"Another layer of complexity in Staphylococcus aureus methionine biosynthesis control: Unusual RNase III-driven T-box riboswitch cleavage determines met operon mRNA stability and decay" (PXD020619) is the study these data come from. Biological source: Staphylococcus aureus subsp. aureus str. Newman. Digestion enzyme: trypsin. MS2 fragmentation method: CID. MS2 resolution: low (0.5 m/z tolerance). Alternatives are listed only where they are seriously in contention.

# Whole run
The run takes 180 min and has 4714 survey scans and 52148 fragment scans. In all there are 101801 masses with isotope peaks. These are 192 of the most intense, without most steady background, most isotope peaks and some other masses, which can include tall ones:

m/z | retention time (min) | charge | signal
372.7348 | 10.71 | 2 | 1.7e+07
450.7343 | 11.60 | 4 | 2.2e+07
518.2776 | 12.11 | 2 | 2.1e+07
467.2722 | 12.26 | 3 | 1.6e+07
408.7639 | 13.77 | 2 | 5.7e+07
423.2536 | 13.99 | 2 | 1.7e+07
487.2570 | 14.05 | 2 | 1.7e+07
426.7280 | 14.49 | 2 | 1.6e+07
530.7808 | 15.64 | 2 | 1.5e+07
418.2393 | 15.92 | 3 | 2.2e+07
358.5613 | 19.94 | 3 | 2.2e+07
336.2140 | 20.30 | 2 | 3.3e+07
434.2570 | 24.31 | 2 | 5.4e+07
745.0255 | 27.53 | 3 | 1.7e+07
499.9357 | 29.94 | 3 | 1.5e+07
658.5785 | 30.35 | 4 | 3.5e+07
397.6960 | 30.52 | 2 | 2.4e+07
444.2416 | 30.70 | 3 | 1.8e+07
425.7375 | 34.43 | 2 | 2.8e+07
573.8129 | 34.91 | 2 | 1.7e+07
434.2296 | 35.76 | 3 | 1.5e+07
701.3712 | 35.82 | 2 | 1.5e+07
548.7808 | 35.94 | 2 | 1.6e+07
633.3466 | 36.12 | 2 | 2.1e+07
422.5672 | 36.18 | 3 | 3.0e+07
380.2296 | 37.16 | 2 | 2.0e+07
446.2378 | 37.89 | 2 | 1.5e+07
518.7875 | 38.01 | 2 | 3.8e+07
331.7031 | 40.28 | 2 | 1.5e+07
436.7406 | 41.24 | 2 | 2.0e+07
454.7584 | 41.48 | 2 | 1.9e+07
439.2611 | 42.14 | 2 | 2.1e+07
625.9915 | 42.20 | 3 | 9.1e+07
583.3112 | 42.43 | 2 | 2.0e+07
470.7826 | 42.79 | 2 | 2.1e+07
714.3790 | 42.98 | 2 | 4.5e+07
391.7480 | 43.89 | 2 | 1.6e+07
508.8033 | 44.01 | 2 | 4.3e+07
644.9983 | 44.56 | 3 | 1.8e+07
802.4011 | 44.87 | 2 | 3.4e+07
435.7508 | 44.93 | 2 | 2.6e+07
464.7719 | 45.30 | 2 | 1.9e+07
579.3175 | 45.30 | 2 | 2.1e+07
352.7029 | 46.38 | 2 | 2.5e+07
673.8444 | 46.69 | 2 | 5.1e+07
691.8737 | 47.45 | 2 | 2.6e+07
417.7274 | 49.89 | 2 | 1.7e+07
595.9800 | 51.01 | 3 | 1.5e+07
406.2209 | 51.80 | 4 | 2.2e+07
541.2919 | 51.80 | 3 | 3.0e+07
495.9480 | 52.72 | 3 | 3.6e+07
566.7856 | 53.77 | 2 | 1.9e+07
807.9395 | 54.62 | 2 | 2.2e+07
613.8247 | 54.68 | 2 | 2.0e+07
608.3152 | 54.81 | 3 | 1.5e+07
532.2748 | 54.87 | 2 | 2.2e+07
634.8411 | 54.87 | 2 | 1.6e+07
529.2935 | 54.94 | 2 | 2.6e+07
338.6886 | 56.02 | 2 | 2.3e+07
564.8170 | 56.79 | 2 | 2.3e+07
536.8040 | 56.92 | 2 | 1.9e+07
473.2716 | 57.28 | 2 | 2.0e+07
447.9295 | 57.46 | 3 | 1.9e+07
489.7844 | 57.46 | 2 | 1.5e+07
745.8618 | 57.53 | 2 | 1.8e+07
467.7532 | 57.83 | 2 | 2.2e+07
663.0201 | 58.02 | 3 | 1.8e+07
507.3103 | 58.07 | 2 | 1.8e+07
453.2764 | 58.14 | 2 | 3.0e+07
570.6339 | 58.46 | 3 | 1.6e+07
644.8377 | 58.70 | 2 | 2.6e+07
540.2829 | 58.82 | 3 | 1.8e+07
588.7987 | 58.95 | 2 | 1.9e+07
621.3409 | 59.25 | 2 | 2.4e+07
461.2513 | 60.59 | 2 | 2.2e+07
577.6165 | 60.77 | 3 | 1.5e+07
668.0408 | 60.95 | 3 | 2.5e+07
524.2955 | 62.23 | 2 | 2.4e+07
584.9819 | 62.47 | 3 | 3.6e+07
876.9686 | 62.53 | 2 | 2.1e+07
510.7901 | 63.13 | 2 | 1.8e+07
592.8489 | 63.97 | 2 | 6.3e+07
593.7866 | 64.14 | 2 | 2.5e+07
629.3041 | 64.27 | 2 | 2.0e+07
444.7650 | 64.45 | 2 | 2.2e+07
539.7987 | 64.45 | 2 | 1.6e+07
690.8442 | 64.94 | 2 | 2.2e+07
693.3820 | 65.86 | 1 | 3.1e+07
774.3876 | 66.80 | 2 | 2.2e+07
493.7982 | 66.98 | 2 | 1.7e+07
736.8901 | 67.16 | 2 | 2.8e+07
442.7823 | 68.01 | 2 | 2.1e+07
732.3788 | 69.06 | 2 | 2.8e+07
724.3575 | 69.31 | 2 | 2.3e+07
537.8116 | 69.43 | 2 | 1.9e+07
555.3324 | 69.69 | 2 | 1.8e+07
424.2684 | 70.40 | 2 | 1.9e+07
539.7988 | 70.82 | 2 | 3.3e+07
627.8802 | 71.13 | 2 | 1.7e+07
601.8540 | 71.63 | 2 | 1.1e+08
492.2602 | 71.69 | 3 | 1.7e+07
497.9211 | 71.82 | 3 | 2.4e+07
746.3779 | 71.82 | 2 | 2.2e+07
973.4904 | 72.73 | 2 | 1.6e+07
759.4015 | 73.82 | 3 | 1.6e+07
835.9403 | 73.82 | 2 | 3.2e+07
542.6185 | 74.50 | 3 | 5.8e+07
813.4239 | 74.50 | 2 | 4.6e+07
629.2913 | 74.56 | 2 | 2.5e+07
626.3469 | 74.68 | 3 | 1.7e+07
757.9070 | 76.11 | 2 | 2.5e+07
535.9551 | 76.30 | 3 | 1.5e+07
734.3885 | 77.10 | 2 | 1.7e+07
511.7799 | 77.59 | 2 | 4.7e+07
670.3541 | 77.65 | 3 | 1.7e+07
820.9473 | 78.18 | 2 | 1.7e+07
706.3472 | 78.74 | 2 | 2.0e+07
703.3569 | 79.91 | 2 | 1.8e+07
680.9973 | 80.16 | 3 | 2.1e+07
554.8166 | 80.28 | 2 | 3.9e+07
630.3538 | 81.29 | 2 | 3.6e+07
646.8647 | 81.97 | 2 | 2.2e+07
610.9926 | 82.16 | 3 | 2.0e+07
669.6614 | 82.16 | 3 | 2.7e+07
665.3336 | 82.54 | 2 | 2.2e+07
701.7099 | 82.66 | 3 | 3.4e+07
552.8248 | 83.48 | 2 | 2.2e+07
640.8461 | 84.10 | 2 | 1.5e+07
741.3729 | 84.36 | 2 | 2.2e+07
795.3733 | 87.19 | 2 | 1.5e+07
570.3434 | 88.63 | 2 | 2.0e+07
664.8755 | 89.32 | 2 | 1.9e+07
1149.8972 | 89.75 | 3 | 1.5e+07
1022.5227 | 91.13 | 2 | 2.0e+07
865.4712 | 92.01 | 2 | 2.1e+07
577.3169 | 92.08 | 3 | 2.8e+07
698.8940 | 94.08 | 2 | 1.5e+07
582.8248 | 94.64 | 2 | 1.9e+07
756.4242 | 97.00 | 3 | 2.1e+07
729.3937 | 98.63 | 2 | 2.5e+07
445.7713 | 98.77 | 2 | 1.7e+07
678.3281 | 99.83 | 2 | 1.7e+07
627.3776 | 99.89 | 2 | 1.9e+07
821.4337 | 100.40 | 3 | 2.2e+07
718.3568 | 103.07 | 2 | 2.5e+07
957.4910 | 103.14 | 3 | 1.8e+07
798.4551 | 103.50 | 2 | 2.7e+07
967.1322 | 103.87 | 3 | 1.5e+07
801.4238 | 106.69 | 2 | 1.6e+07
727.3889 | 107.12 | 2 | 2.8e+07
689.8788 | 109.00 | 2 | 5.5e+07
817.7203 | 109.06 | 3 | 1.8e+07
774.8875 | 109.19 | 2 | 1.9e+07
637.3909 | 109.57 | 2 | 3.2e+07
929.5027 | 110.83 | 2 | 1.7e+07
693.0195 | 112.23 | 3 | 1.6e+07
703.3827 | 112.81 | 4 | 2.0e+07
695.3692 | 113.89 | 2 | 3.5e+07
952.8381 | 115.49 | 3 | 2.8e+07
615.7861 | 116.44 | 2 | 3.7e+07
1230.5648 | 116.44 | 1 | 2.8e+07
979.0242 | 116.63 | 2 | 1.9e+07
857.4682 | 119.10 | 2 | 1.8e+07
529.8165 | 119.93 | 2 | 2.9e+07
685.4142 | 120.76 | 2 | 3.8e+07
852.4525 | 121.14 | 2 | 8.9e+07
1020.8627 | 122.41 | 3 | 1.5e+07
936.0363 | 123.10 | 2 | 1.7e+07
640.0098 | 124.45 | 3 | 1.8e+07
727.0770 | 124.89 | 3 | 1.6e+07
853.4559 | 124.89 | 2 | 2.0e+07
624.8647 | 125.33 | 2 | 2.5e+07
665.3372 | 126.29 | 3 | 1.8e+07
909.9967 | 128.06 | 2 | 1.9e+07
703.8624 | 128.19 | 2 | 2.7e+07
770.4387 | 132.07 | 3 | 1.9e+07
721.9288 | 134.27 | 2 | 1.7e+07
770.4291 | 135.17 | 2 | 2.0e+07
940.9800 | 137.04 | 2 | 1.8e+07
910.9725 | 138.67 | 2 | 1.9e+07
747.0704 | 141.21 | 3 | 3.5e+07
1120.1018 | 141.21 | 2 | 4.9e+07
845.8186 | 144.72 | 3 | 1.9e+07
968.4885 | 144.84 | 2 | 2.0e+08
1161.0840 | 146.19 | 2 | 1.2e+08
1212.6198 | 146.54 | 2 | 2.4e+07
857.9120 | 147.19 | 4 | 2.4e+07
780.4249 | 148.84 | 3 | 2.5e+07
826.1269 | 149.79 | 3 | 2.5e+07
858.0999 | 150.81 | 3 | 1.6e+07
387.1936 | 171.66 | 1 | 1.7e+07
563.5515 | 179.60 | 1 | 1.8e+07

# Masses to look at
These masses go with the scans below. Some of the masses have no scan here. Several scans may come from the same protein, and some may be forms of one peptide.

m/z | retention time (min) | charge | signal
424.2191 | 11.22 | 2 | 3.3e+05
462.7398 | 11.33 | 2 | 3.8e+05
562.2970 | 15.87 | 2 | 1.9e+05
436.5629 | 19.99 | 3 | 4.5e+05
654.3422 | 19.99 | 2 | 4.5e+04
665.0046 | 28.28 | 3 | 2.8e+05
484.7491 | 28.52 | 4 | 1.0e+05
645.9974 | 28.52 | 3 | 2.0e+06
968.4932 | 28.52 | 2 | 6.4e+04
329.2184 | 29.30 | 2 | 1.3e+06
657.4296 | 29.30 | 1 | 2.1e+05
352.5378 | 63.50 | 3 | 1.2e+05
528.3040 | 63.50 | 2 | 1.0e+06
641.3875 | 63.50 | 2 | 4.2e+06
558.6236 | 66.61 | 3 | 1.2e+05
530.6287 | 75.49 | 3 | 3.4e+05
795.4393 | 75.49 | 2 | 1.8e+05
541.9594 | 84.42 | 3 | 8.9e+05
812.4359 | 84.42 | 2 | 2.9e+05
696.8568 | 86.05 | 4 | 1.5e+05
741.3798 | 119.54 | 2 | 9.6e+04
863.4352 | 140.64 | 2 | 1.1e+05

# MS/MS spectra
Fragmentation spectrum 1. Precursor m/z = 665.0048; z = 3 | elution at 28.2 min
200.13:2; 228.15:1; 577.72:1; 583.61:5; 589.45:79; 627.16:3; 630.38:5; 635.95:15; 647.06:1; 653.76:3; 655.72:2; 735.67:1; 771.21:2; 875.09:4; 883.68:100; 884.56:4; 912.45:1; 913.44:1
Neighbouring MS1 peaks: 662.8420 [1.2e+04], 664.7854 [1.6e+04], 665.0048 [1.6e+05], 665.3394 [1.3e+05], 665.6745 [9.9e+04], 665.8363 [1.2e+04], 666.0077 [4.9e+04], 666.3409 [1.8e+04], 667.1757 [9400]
Annotation:
  200.13 a2
  228.15 b2
  589.45 y14 3+
  627.16 y15 3+
  771.21 y12 2+
  883.68 y14 2+
Match: NIPQAH[+57.0215]QSLTNKEWNR
Posterior probability: 0.20
Other candidates: NIPQAHQSLTNK[+57.0215]EWNR (0.15); NIPQAHQSLTNKE[+57.0215]WNR (0.05)
Too few site-determining ions to place the modification firmly.
From: D-3-phosphoglycerate dehydrogenase (serA, A0A0H3KDB7), if the peptide is right

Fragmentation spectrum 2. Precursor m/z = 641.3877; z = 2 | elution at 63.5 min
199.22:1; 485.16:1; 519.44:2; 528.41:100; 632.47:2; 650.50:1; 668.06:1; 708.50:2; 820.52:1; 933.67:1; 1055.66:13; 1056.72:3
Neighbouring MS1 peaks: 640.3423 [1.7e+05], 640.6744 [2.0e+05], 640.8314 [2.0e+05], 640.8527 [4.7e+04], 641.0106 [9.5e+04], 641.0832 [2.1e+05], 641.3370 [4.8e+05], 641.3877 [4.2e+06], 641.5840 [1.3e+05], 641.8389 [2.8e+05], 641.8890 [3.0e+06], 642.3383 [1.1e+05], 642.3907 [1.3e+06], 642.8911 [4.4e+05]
Annotation:
  199.22 a2
  519.44 y9-H2O 2+
  528.41 y9 2+
  632.47 prec-H2O 2+
  708.50 y6
  1055.66 y9
  1056.72 y9 isotope
Match: IIPSYHALIVR
Posterior probability: 0.60
Other candidates: none in contention
From: D-3-phosphoglycerate dehydrogenase (serA, A0A0H3KDB7), if the peptide is right

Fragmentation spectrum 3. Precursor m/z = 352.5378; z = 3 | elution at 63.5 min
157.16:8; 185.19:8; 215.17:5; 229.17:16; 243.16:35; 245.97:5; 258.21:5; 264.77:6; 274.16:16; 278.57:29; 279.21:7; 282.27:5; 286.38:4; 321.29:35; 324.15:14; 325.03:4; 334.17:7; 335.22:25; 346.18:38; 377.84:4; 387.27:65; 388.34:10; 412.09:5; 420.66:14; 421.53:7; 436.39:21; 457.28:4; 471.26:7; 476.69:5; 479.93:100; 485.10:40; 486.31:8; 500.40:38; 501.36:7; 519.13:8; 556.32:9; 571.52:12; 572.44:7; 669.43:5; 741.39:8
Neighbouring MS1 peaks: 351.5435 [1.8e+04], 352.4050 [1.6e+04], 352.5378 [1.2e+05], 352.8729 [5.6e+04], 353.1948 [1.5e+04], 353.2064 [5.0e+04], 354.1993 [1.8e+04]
Annotation:
  185.19 b2
  243.16 b4 2+
  274.16 y2
  278.57 b5 2+
  286.38 y5 2+
  335.22 b6 2+
  387.27 y3
  388.34 y3 isotope
  436.39 y7 2+
  479.93 y8 2+
  485.10 b4
  500.40 y4
  501.36 y4 isotope
  556.32 b5
  571.52 y5
  669.43 b6
Match: PSYHALIVR
Posterior probability: 0.99
Other candidates: none in contention
From: D-3-phosphoglycerate dehydrogenase (serA, A0A0H3KDB7)

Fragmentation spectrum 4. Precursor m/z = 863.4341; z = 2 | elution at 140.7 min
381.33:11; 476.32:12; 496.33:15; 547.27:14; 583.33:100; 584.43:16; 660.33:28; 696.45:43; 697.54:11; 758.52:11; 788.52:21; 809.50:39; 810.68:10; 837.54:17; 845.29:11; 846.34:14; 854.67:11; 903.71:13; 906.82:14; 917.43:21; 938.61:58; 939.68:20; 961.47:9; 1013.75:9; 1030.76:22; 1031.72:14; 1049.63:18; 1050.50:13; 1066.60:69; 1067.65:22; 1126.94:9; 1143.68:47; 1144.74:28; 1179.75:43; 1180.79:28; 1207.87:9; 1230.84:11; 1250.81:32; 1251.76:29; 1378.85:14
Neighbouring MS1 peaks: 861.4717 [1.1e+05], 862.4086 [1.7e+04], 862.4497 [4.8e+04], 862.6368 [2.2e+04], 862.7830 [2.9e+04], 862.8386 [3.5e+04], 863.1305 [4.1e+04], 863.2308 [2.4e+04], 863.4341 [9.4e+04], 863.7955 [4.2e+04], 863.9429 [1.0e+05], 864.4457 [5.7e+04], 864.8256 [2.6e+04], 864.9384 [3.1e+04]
Annotation:
  381.33 y3
  476.32 b4
  496.33 y4
  547.27 b5
  583.33 y5
  584.43 y5 isotope
  660.33 b6
  696.45 y6
  697.54 y6 isotope
  788.52 b7
  809.50 y7
  810.68 y7 isotope
  854.67 prec-H2O 2+
  917.43 b8
  938.61 y8
  939.68 y8 isotope
  1049.63 y9-NH3
  1050.50 y9-NH3 isotope
  1066.60 y9
  1067.65 y9 isotope
  1143.68 b10
  1144.74 b10 isotope
  1179.75 y10
  1180.79 y10 isotope
  1230.84 b11
  1250.81 y11
  1251.76 y11 isotope
  1378.85 y12
Match: FAEQALQELISDSFK
Posterior probability: 0.90
Other candidates: none in contention
From: Capsular polysaccharide biosynthesis protein CapN (capN, A0A0H3KA18)

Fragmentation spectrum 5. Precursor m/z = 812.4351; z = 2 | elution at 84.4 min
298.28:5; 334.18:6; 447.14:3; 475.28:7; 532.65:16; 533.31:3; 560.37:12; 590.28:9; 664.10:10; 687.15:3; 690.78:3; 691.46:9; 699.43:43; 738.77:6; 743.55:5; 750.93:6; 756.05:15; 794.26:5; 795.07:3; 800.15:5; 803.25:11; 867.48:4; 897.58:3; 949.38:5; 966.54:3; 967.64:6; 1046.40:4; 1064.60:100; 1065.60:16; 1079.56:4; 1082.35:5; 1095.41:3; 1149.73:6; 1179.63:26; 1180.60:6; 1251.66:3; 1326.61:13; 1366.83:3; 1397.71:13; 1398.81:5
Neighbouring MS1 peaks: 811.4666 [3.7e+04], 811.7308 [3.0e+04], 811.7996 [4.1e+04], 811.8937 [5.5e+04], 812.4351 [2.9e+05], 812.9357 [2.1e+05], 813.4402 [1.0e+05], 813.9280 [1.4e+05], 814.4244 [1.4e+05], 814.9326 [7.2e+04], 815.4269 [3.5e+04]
Annotation:
  298.28 b3
  475.28 y4
  532.65 y9 2+ or a5
  560.37 b5
  590.28 y5
  664.10 y11 2+
  691.46 y6
  699.43 y12 2+
  756.05 y13 2+
  803.25 prec-H2O 2+
  967.64 y8
  1064.60 y9
  1065.60 y9 isotope
  1149.73 b10
  1179.63 y10
  1180.60 y10 isotope
  1326.61 y11
  1397.71 y12
  1398.81 y12 isotope
Match: ILAFDPYLTDEKAK
Posterior probability: 0.99
Other candidates: none in contention
From: D-3-phosphoglycerate dehydrogenase (serA, A0A0H3KDB7)

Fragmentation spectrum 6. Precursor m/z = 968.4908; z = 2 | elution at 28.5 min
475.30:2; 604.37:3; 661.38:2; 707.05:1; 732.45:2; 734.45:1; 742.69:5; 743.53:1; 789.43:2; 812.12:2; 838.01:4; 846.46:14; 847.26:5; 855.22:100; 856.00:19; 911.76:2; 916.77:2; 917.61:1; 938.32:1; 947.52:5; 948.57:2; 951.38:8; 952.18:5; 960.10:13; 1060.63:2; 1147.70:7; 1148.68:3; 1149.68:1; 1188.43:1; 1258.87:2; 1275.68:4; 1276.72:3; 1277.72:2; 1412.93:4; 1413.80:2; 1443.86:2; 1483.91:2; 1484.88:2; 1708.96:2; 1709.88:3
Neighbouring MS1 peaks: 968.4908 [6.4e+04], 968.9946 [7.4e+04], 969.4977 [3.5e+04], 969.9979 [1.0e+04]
Annotation:
  475.30 y3
  604.37 y4
  661.38 b6
  732.45 y5
  742.69 y12 2+
  789.43 b7
  846.46 y6
  855.22 y14 2+
  911.76 y15 2+
  947.52 y7
  948.57 y7 isotope
  1147.70 y9
  1148.68 y9 isotope
  1275.68 y10
  1276.72 y10 isotope
  1412.93 y11
  1413.80 y11 isotope
  1708.96 y14
Match: NIPQAHQSLTNKEWNR
Posterior probability: 0.99
Other candidates: none in contention
From: D-3-phosphoglycerate dehydrogenase (serA, A0A0H3KDB7)

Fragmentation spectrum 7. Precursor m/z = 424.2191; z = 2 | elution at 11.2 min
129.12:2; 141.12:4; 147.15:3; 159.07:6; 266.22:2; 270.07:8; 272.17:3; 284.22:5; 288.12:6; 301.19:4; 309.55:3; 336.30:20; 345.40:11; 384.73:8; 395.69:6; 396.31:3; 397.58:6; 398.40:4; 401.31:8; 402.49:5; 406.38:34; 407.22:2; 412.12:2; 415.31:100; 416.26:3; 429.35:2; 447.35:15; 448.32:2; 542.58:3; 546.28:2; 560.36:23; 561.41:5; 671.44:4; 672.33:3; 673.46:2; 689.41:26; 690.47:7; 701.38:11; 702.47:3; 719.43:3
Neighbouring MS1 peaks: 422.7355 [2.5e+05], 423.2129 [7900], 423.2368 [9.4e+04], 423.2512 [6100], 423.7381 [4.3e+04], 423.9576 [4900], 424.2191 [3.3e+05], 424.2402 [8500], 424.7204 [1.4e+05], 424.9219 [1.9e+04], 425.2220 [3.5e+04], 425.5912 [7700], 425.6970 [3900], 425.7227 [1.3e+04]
Annotation:
  129.12 y1-H2O
  141.12 b2-H2O
  147.15 y1
  159.07 b2
  266.22 y2-H2O
  270.07 b3-H2O
  284.22 y2
  288.12 b3
  336.30 y5-H2O 2+
  345.40 y5 2+
  401.31 b4
  415.31 prec-H2O 2+
  429.35 y3-H2O
  447.35 y3
  448.32 y3 isotope
  546.28 b5-H2O
  560.36 y4
  561.41 y4 isotope
  671.44 y5-H2O
  689.41 y5
  690.47 y5 isotope
  701.38 b6
  702.47 b6 isotope
Match: GTELYHK
Posterior probability: 0.99
Other candidates: none in contention
From: D-3-phosphoglycerate dehydrogenase (serA, A0A0H3KDB7)

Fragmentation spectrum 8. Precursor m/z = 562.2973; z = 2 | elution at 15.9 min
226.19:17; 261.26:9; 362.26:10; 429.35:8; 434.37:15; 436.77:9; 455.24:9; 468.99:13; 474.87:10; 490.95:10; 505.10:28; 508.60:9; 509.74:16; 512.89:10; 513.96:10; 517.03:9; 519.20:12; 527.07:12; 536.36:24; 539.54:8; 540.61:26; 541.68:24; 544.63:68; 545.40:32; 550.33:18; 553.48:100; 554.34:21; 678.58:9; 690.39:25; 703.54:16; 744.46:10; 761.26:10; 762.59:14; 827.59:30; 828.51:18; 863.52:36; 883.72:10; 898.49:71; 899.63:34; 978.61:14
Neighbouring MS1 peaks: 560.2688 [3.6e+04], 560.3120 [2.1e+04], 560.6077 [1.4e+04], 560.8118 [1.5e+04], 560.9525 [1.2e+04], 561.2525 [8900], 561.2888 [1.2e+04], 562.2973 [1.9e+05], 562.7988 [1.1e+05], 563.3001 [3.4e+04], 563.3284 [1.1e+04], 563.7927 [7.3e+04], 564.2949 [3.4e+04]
Annotation:
  226.19 b2
  261.26 y2
  362.26 y3
  434.37 b4
  513.96 y9 2+
  553.48 prec-H2O 2+
  690.39 y6
  744.46 b7-H2O
  762.59 b7
  827.59 y7
  828.51 y7 isotope
  863.52 b8
  898.49 y8
  899.63 y8 isotope
Match: PQAHQSLTNK
Posterior probability: 0.99
Other candidates: none in contention
From: D-3-phosphoglycerate dehydrogenase (serA, A0A0H3KDB7)

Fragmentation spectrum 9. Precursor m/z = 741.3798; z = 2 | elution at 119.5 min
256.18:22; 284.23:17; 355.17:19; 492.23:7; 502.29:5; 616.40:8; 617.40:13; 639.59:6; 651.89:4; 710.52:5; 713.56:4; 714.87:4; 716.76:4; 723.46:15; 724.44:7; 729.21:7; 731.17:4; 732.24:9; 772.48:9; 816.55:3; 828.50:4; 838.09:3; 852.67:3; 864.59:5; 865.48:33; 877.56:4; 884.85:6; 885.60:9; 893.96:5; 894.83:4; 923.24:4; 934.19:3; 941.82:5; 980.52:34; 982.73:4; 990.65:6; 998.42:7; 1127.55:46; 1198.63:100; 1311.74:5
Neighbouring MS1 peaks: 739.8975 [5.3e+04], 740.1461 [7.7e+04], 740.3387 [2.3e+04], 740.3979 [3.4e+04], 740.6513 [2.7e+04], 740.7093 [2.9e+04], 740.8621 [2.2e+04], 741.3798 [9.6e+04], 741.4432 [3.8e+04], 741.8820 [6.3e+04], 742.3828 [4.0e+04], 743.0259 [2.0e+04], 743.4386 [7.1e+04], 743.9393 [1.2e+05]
Annotation:
  256.18 a2
  284.23 b2
  355.17 b3
  492.23 y4
  502.29 b4
  617.40 b5
  732.24 prec-H2O 2+
  865.48 y7
  877.56 b7
  980.52 y8
  990.65 b8
  1127.55 y9
  1198.63 y10
  1311.74 y11
Match: [+57.0215]-ILAFDPYLTDEK
Posterior probability: 0.85
Other candidates: none in contention
From: D-3-phosphoglycerate dehydrogenase (serA, A0A0H3KDB7)

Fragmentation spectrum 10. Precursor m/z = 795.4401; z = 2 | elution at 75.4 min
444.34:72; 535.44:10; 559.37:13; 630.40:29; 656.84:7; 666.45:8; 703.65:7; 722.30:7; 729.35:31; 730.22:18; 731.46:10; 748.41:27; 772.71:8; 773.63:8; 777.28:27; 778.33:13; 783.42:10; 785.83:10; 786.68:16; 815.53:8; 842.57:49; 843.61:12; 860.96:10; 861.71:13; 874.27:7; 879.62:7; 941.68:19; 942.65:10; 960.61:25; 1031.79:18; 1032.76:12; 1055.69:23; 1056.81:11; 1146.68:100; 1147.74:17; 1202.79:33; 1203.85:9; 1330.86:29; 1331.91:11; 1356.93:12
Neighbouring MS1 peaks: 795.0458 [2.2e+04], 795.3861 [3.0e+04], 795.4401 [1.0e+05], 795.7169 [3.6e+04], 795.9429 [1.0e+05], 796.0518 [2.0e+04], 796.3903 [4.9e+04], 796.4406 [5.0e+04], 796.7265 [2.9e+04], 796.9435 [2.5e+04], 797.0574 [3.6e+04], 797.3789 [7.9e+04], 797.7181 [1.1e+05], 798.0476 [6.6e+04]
Annotation:
  444.34 y4
  535.44 b4
  559.37 y5
  630.40 y6
  656.84 y12-H2O 2+
  729.35 y7
  730.22 y7 isotope
  748.41 b6
  786.68 prec-H2O 2+
  842.57 y8
  843.61 y8 isotope
  941.68 y9
  942.65 y9 isotope
  960.61 b8
  1031.79 b9
  1032.76 b9 isotope
  1055.69 y10
  1056.81 y10 isotope
  1146.68 b10
  1147.74 b10 isotope
  1202.79 y11
  1203.85 y11 isotope
  1330.86 y12
  1331.91 y12 isotope
  1356.93 b12
Match: MKQFNVLVADPISK
Posterior probability: 0.99
Other candidates: none in contention
From: D-3-phosphoglycerate dehydrogenase (serA, A0A0H3KDB7)

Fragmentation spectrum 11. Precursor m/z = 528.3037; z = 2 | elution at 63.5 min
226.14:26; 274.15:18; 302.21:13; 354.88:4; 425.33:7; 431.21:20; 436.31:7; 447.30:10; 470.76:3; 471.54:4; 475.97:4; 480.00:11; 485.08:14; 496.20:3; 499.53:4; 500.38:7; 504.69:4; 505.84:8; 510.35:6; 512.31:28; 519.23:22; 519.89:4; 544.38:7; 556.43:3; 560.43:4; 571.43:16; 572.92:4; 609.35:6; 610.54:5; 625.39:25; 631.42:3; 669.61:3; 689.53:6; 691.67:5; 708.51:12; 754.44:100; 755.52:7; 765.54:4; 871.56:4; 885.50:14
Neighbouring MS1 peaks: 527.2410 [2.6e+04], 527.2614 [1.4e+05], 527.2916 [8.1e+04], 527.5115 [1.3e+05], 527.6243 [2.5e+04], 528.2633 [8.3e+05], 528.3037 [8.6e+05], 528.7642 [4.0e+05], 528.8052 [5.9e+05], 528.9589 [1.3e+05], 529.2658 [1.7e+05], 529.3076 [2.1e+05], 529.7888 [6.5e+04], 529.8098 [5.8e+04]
Same neutral mass as scan 3, in a different charge state and at about the same time. The peaks in common include scan 3's y2, y4, y5, y7 2+ and y8 2+.
Annotation:
  274.15 y2
  354.88 y6 2+
  436.31 y7 2+
  480.00 y8 2+
  500.38 y4
  519.23 prec-H2O 2+
  571.43 y5
  708.51 y6
  754.44 a7
  871.56 y7
Match: PSYHALIVR
Posterior probability: 0.99
Other candidates: none in contention
From: D-3-phosphoglycerate dehydrogenase (serA, A0A0H3KDB7)

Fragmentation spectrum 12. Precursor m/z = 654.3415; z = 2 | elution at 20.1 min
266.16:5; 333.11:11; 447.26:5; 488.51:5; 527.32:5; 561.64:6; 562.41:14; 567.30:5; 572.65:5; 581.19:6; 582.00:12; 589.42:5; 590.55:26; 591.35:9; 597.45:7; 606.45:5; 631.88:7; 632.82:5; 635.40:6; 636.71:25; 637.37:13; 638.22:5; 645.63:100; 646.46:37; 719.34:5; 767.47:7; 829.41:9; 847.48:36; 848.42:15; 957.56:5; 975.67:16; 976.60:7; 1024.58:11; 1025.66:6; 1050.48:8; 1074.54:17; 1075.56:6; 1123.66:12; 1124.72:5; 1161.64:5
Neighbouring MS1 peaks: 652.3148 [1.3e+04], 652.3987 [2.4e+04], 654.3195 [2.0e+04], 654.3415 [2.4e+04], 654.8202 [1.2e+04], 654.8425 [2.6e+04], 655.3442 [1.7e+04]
Annotation:
  266.16 y2-H2O
  333.11 b3
  447.26 y3
  488.51 y8 2+
  597.45 y10 2+
  645.63 prec-H2O 2+
  829.41 y7-H2O
  847.48 y7
  848.42 y7 isotope
  957.56 y8-H2O
  975.67 y8
  976.60 y8 isotope
  1024.58 b9
  1025.66 b9 isotope
  1161.64 b10
Match: NAFKGTELYHK
Posterior probability: 0.98
Other candidates: none in contention
From: D-3-phosphoglycerate dehydrogenase (serA, A0A0H3KDB7)

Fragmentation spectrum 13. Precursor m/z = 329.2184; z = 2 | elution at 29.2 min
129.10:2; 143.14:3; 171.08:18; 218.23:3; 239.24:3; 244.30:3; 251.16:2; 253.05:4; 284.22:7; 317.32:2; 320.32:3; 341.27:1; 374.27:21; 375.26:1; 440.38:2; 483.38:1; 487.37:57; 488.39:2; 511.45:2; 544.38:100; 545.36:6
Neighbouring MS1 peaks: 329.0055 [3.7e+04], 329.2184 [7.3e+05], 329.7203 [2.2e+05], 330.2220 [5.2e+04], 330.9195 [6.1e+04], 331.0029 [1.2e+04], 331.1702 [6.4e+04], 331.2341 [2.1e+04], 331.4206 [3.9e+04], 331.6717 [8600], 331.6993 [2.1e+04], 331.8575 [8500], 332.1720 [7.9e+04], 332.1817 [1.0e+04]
Annotation:
  143.14 a2
  171.08 b2
  218.23 y2
  244.30 y5 2+
  284.22 b3
  320.32 prec-H2O 2+
  341.27 b4
  374.27 y4
  375.26 y4 isotope
  440.38 b5
  487.37 y5
  488.39 y5 isotope
  544.38 y6
  545.36 y6 isotope
Match: IGLGVAK
Posterior probability: 0.99
Other candidates: none in contention
From: D-3-phosphoglycerate dehydrogenase (serA, A0A0H3KDB7)

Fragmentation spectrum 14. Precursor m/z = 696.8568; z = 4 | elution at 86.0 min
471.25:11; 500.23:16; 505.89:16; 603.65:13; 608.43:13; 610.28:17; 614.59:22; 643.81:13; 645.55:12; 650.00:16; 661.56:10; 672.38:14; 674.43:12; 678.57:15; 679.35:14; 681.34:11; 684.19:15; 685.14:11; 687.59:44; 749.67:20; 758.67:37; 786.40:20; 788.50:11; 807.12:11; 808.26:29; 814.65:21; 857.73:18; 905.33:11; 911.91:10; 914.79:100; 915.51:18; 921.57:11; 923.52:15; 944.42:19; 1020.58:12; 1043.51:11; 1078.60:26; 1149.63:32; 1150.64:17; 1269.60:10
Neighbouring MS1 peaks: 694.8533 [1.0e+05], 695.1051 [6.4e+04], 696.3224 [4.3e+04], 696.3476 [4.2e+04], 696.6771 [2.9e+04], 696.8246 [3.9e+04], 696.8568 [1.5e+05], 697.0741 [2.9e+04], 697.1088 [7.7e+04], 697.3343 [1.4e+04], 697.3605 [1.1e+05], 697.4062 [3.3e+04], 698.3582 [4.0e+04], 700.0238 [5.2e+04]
Annotation:
  471.25 y4
  614.59 y17 3+
  672.38 y6
  758.67 y14 2+
  786.40 y7
  923.52 y8
  944.42 b8
  1043.51 b9
  1269.60 b11
Match: STSFKDYDVLIHTAALVHNNSPQAR
Posterior probability: 0.90
Other candidates: none in contention
From: Capsular polysaccharide biosynthesis protein CapN (capN, A0A0H3KA18)

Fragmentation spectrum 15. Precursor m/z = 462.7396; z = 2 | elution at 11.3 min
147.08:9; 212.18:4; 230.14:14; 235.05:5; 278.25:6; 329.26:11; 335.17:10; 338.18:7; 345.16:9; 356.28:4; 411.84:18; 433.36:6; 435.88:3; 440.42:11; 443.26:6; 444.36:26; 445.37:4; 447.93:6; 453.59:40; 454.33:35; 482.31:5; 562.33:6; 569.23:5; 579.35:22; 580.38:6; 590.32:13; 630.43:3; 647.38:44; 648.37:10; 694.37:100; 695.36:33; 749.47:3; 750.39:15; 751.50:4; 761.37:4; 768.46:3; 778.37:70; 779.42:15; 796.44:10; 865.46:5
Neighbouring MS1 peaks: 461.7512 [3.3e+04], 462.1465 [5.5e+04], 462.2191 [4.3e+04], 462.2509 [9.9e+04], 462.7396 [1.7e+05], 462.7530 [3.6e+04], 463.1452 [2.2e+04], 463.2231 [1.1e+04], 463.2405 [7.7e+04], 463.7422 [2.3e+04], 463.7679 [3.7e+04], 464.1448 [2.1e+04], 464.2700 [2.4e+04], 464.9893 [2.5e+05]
Annotation:
  147.08 y1
  278.25 y2
  335.17 y3
  338.18 b3-H2O
  356.28 b3
  443.26 b4
  453.59 prec-H2O 2+
  482.31 y4
  562.33 a5
  569.23 y5
  590.32 b5
  630.43 b6-NH3
  647.38 b6
  648.37 b6 isotope
  750.39 y7-H2O or a7
  761.37 b7-NH3
  768.46 y7
  778.37 b7
  779.42 b7 isotope
Match: RAQSFGMK
Posterior probability: 0.99
Other candidates: none in contention
From: D-3-phosphoglycerate dehydrogenase (serA, A0A0H3KDB7)

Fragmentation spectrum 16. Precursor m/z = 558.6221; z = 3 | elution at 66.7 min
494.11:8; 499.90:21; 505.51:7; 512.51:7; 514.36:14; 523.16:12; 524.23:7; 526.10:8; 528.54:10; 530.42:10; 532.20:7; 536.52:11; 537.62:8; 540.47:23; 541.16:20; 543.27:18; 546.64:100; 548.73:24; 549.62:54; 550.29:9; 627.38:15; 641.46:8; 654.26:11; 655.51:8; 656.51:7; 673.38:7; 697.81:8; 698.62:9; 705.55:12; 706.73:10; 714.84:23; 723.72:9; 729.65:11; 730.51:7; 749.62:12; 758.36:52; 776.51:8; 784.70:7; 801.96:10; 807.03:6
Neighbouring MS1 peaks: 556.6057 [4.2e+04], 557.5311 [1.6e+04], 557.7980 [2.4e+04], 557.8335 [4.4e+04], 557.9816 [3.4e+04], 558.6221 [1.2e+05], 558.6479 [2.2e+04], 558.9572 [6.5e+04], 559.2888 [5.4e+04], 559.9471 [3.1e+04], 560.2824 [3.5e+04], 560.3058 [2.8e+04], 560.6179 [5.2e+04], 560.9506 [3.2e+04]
Annotation:
  494.11 y8 2+
  530.42 b9 2+
Match: EQNKSTNKEKPQDK
Posterior probability: 0.25
Other candidates: none in contention
From: Uncharacterized protein (GAY54_08290, A0AB73JH24), if the peptide is right

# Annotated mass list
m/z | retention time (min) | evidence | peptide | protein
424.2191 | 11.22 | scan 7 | GTELYHK | serA
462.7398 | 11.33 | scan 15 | RAQSFGMK | serA
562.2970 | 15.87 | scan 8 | PQAHQSLTNK | serA
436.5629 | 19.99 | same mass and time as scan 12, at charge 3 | NAFKGTELYHK | serA
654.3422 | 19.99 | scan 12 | NAFKGTELYHK | serA
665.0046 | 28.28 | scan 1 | NIPQAH[+57.0215]QSLTNKEWNR (only a guess) | serA, if the peptide is right
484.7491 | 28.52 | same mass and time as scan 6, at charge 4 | NIPQAHQSLTNKEWNR | serA
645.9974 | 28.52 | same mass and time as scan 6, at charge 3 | NIPQAHQSLTNKEWNR | serA
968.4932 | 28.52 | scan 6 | NIPQAHQSLTNKEWNR | serA
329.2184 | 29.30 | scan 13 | IGLGVAK | serA
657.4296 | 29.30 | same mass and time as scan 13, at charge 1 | IGLGVAK | serA
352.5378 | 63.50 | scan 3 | PSYHALIVR | serA
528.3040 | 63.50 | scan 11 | PSYHALIVR | serA
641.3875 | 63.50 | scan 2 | IIPSYHALIVR (uncertain) | serA, if the peptide is right
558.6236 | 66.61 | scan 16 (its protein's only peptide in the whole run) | EQNKSTNKEKPQDK (only a guess) | Uncharacterized protein (A0AB73JH24), if the peptide is right (rests on one peptide)
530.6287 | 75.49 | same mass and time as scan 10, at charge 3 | MKQFNVLVADPISK | serA
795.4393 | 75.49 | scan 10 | MKQFNVLVADPISK | serA
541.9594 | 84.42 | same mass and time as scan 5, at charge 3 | ILAFDPYLTDEKAK | serA
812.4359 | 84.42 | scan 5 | ILAFDPYLTDEKAK | serA
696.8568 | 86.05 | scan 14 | STSFKDYDVLIHTAALVHNNSPQAR | capN
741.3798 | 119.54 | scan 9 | [+57.0215]-ILAFDPYLTDEK | serA
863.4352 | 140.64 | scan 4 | FAEQALQELISDSFK | capN

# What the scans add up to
- Scans 3, 5, 6, 7, 8, 9, 10, 11, 12, 13 and 15: 10 peptides of D-3-phosphoglycerate dehydrogenase (serA, A0A0H3KDB7). These scans cover residues 1-14, 44-52, 118-144 and 154-182 of its 534 residues. Scans 1 and 2 may belong here too.
- Scans 4 and 14: 2 peptides of Capsular polysaccharide biosynthesis protein CapN (capN, A0A0H3KA18). These scans cover residues 41-65 and 131-145 of its 295 residues.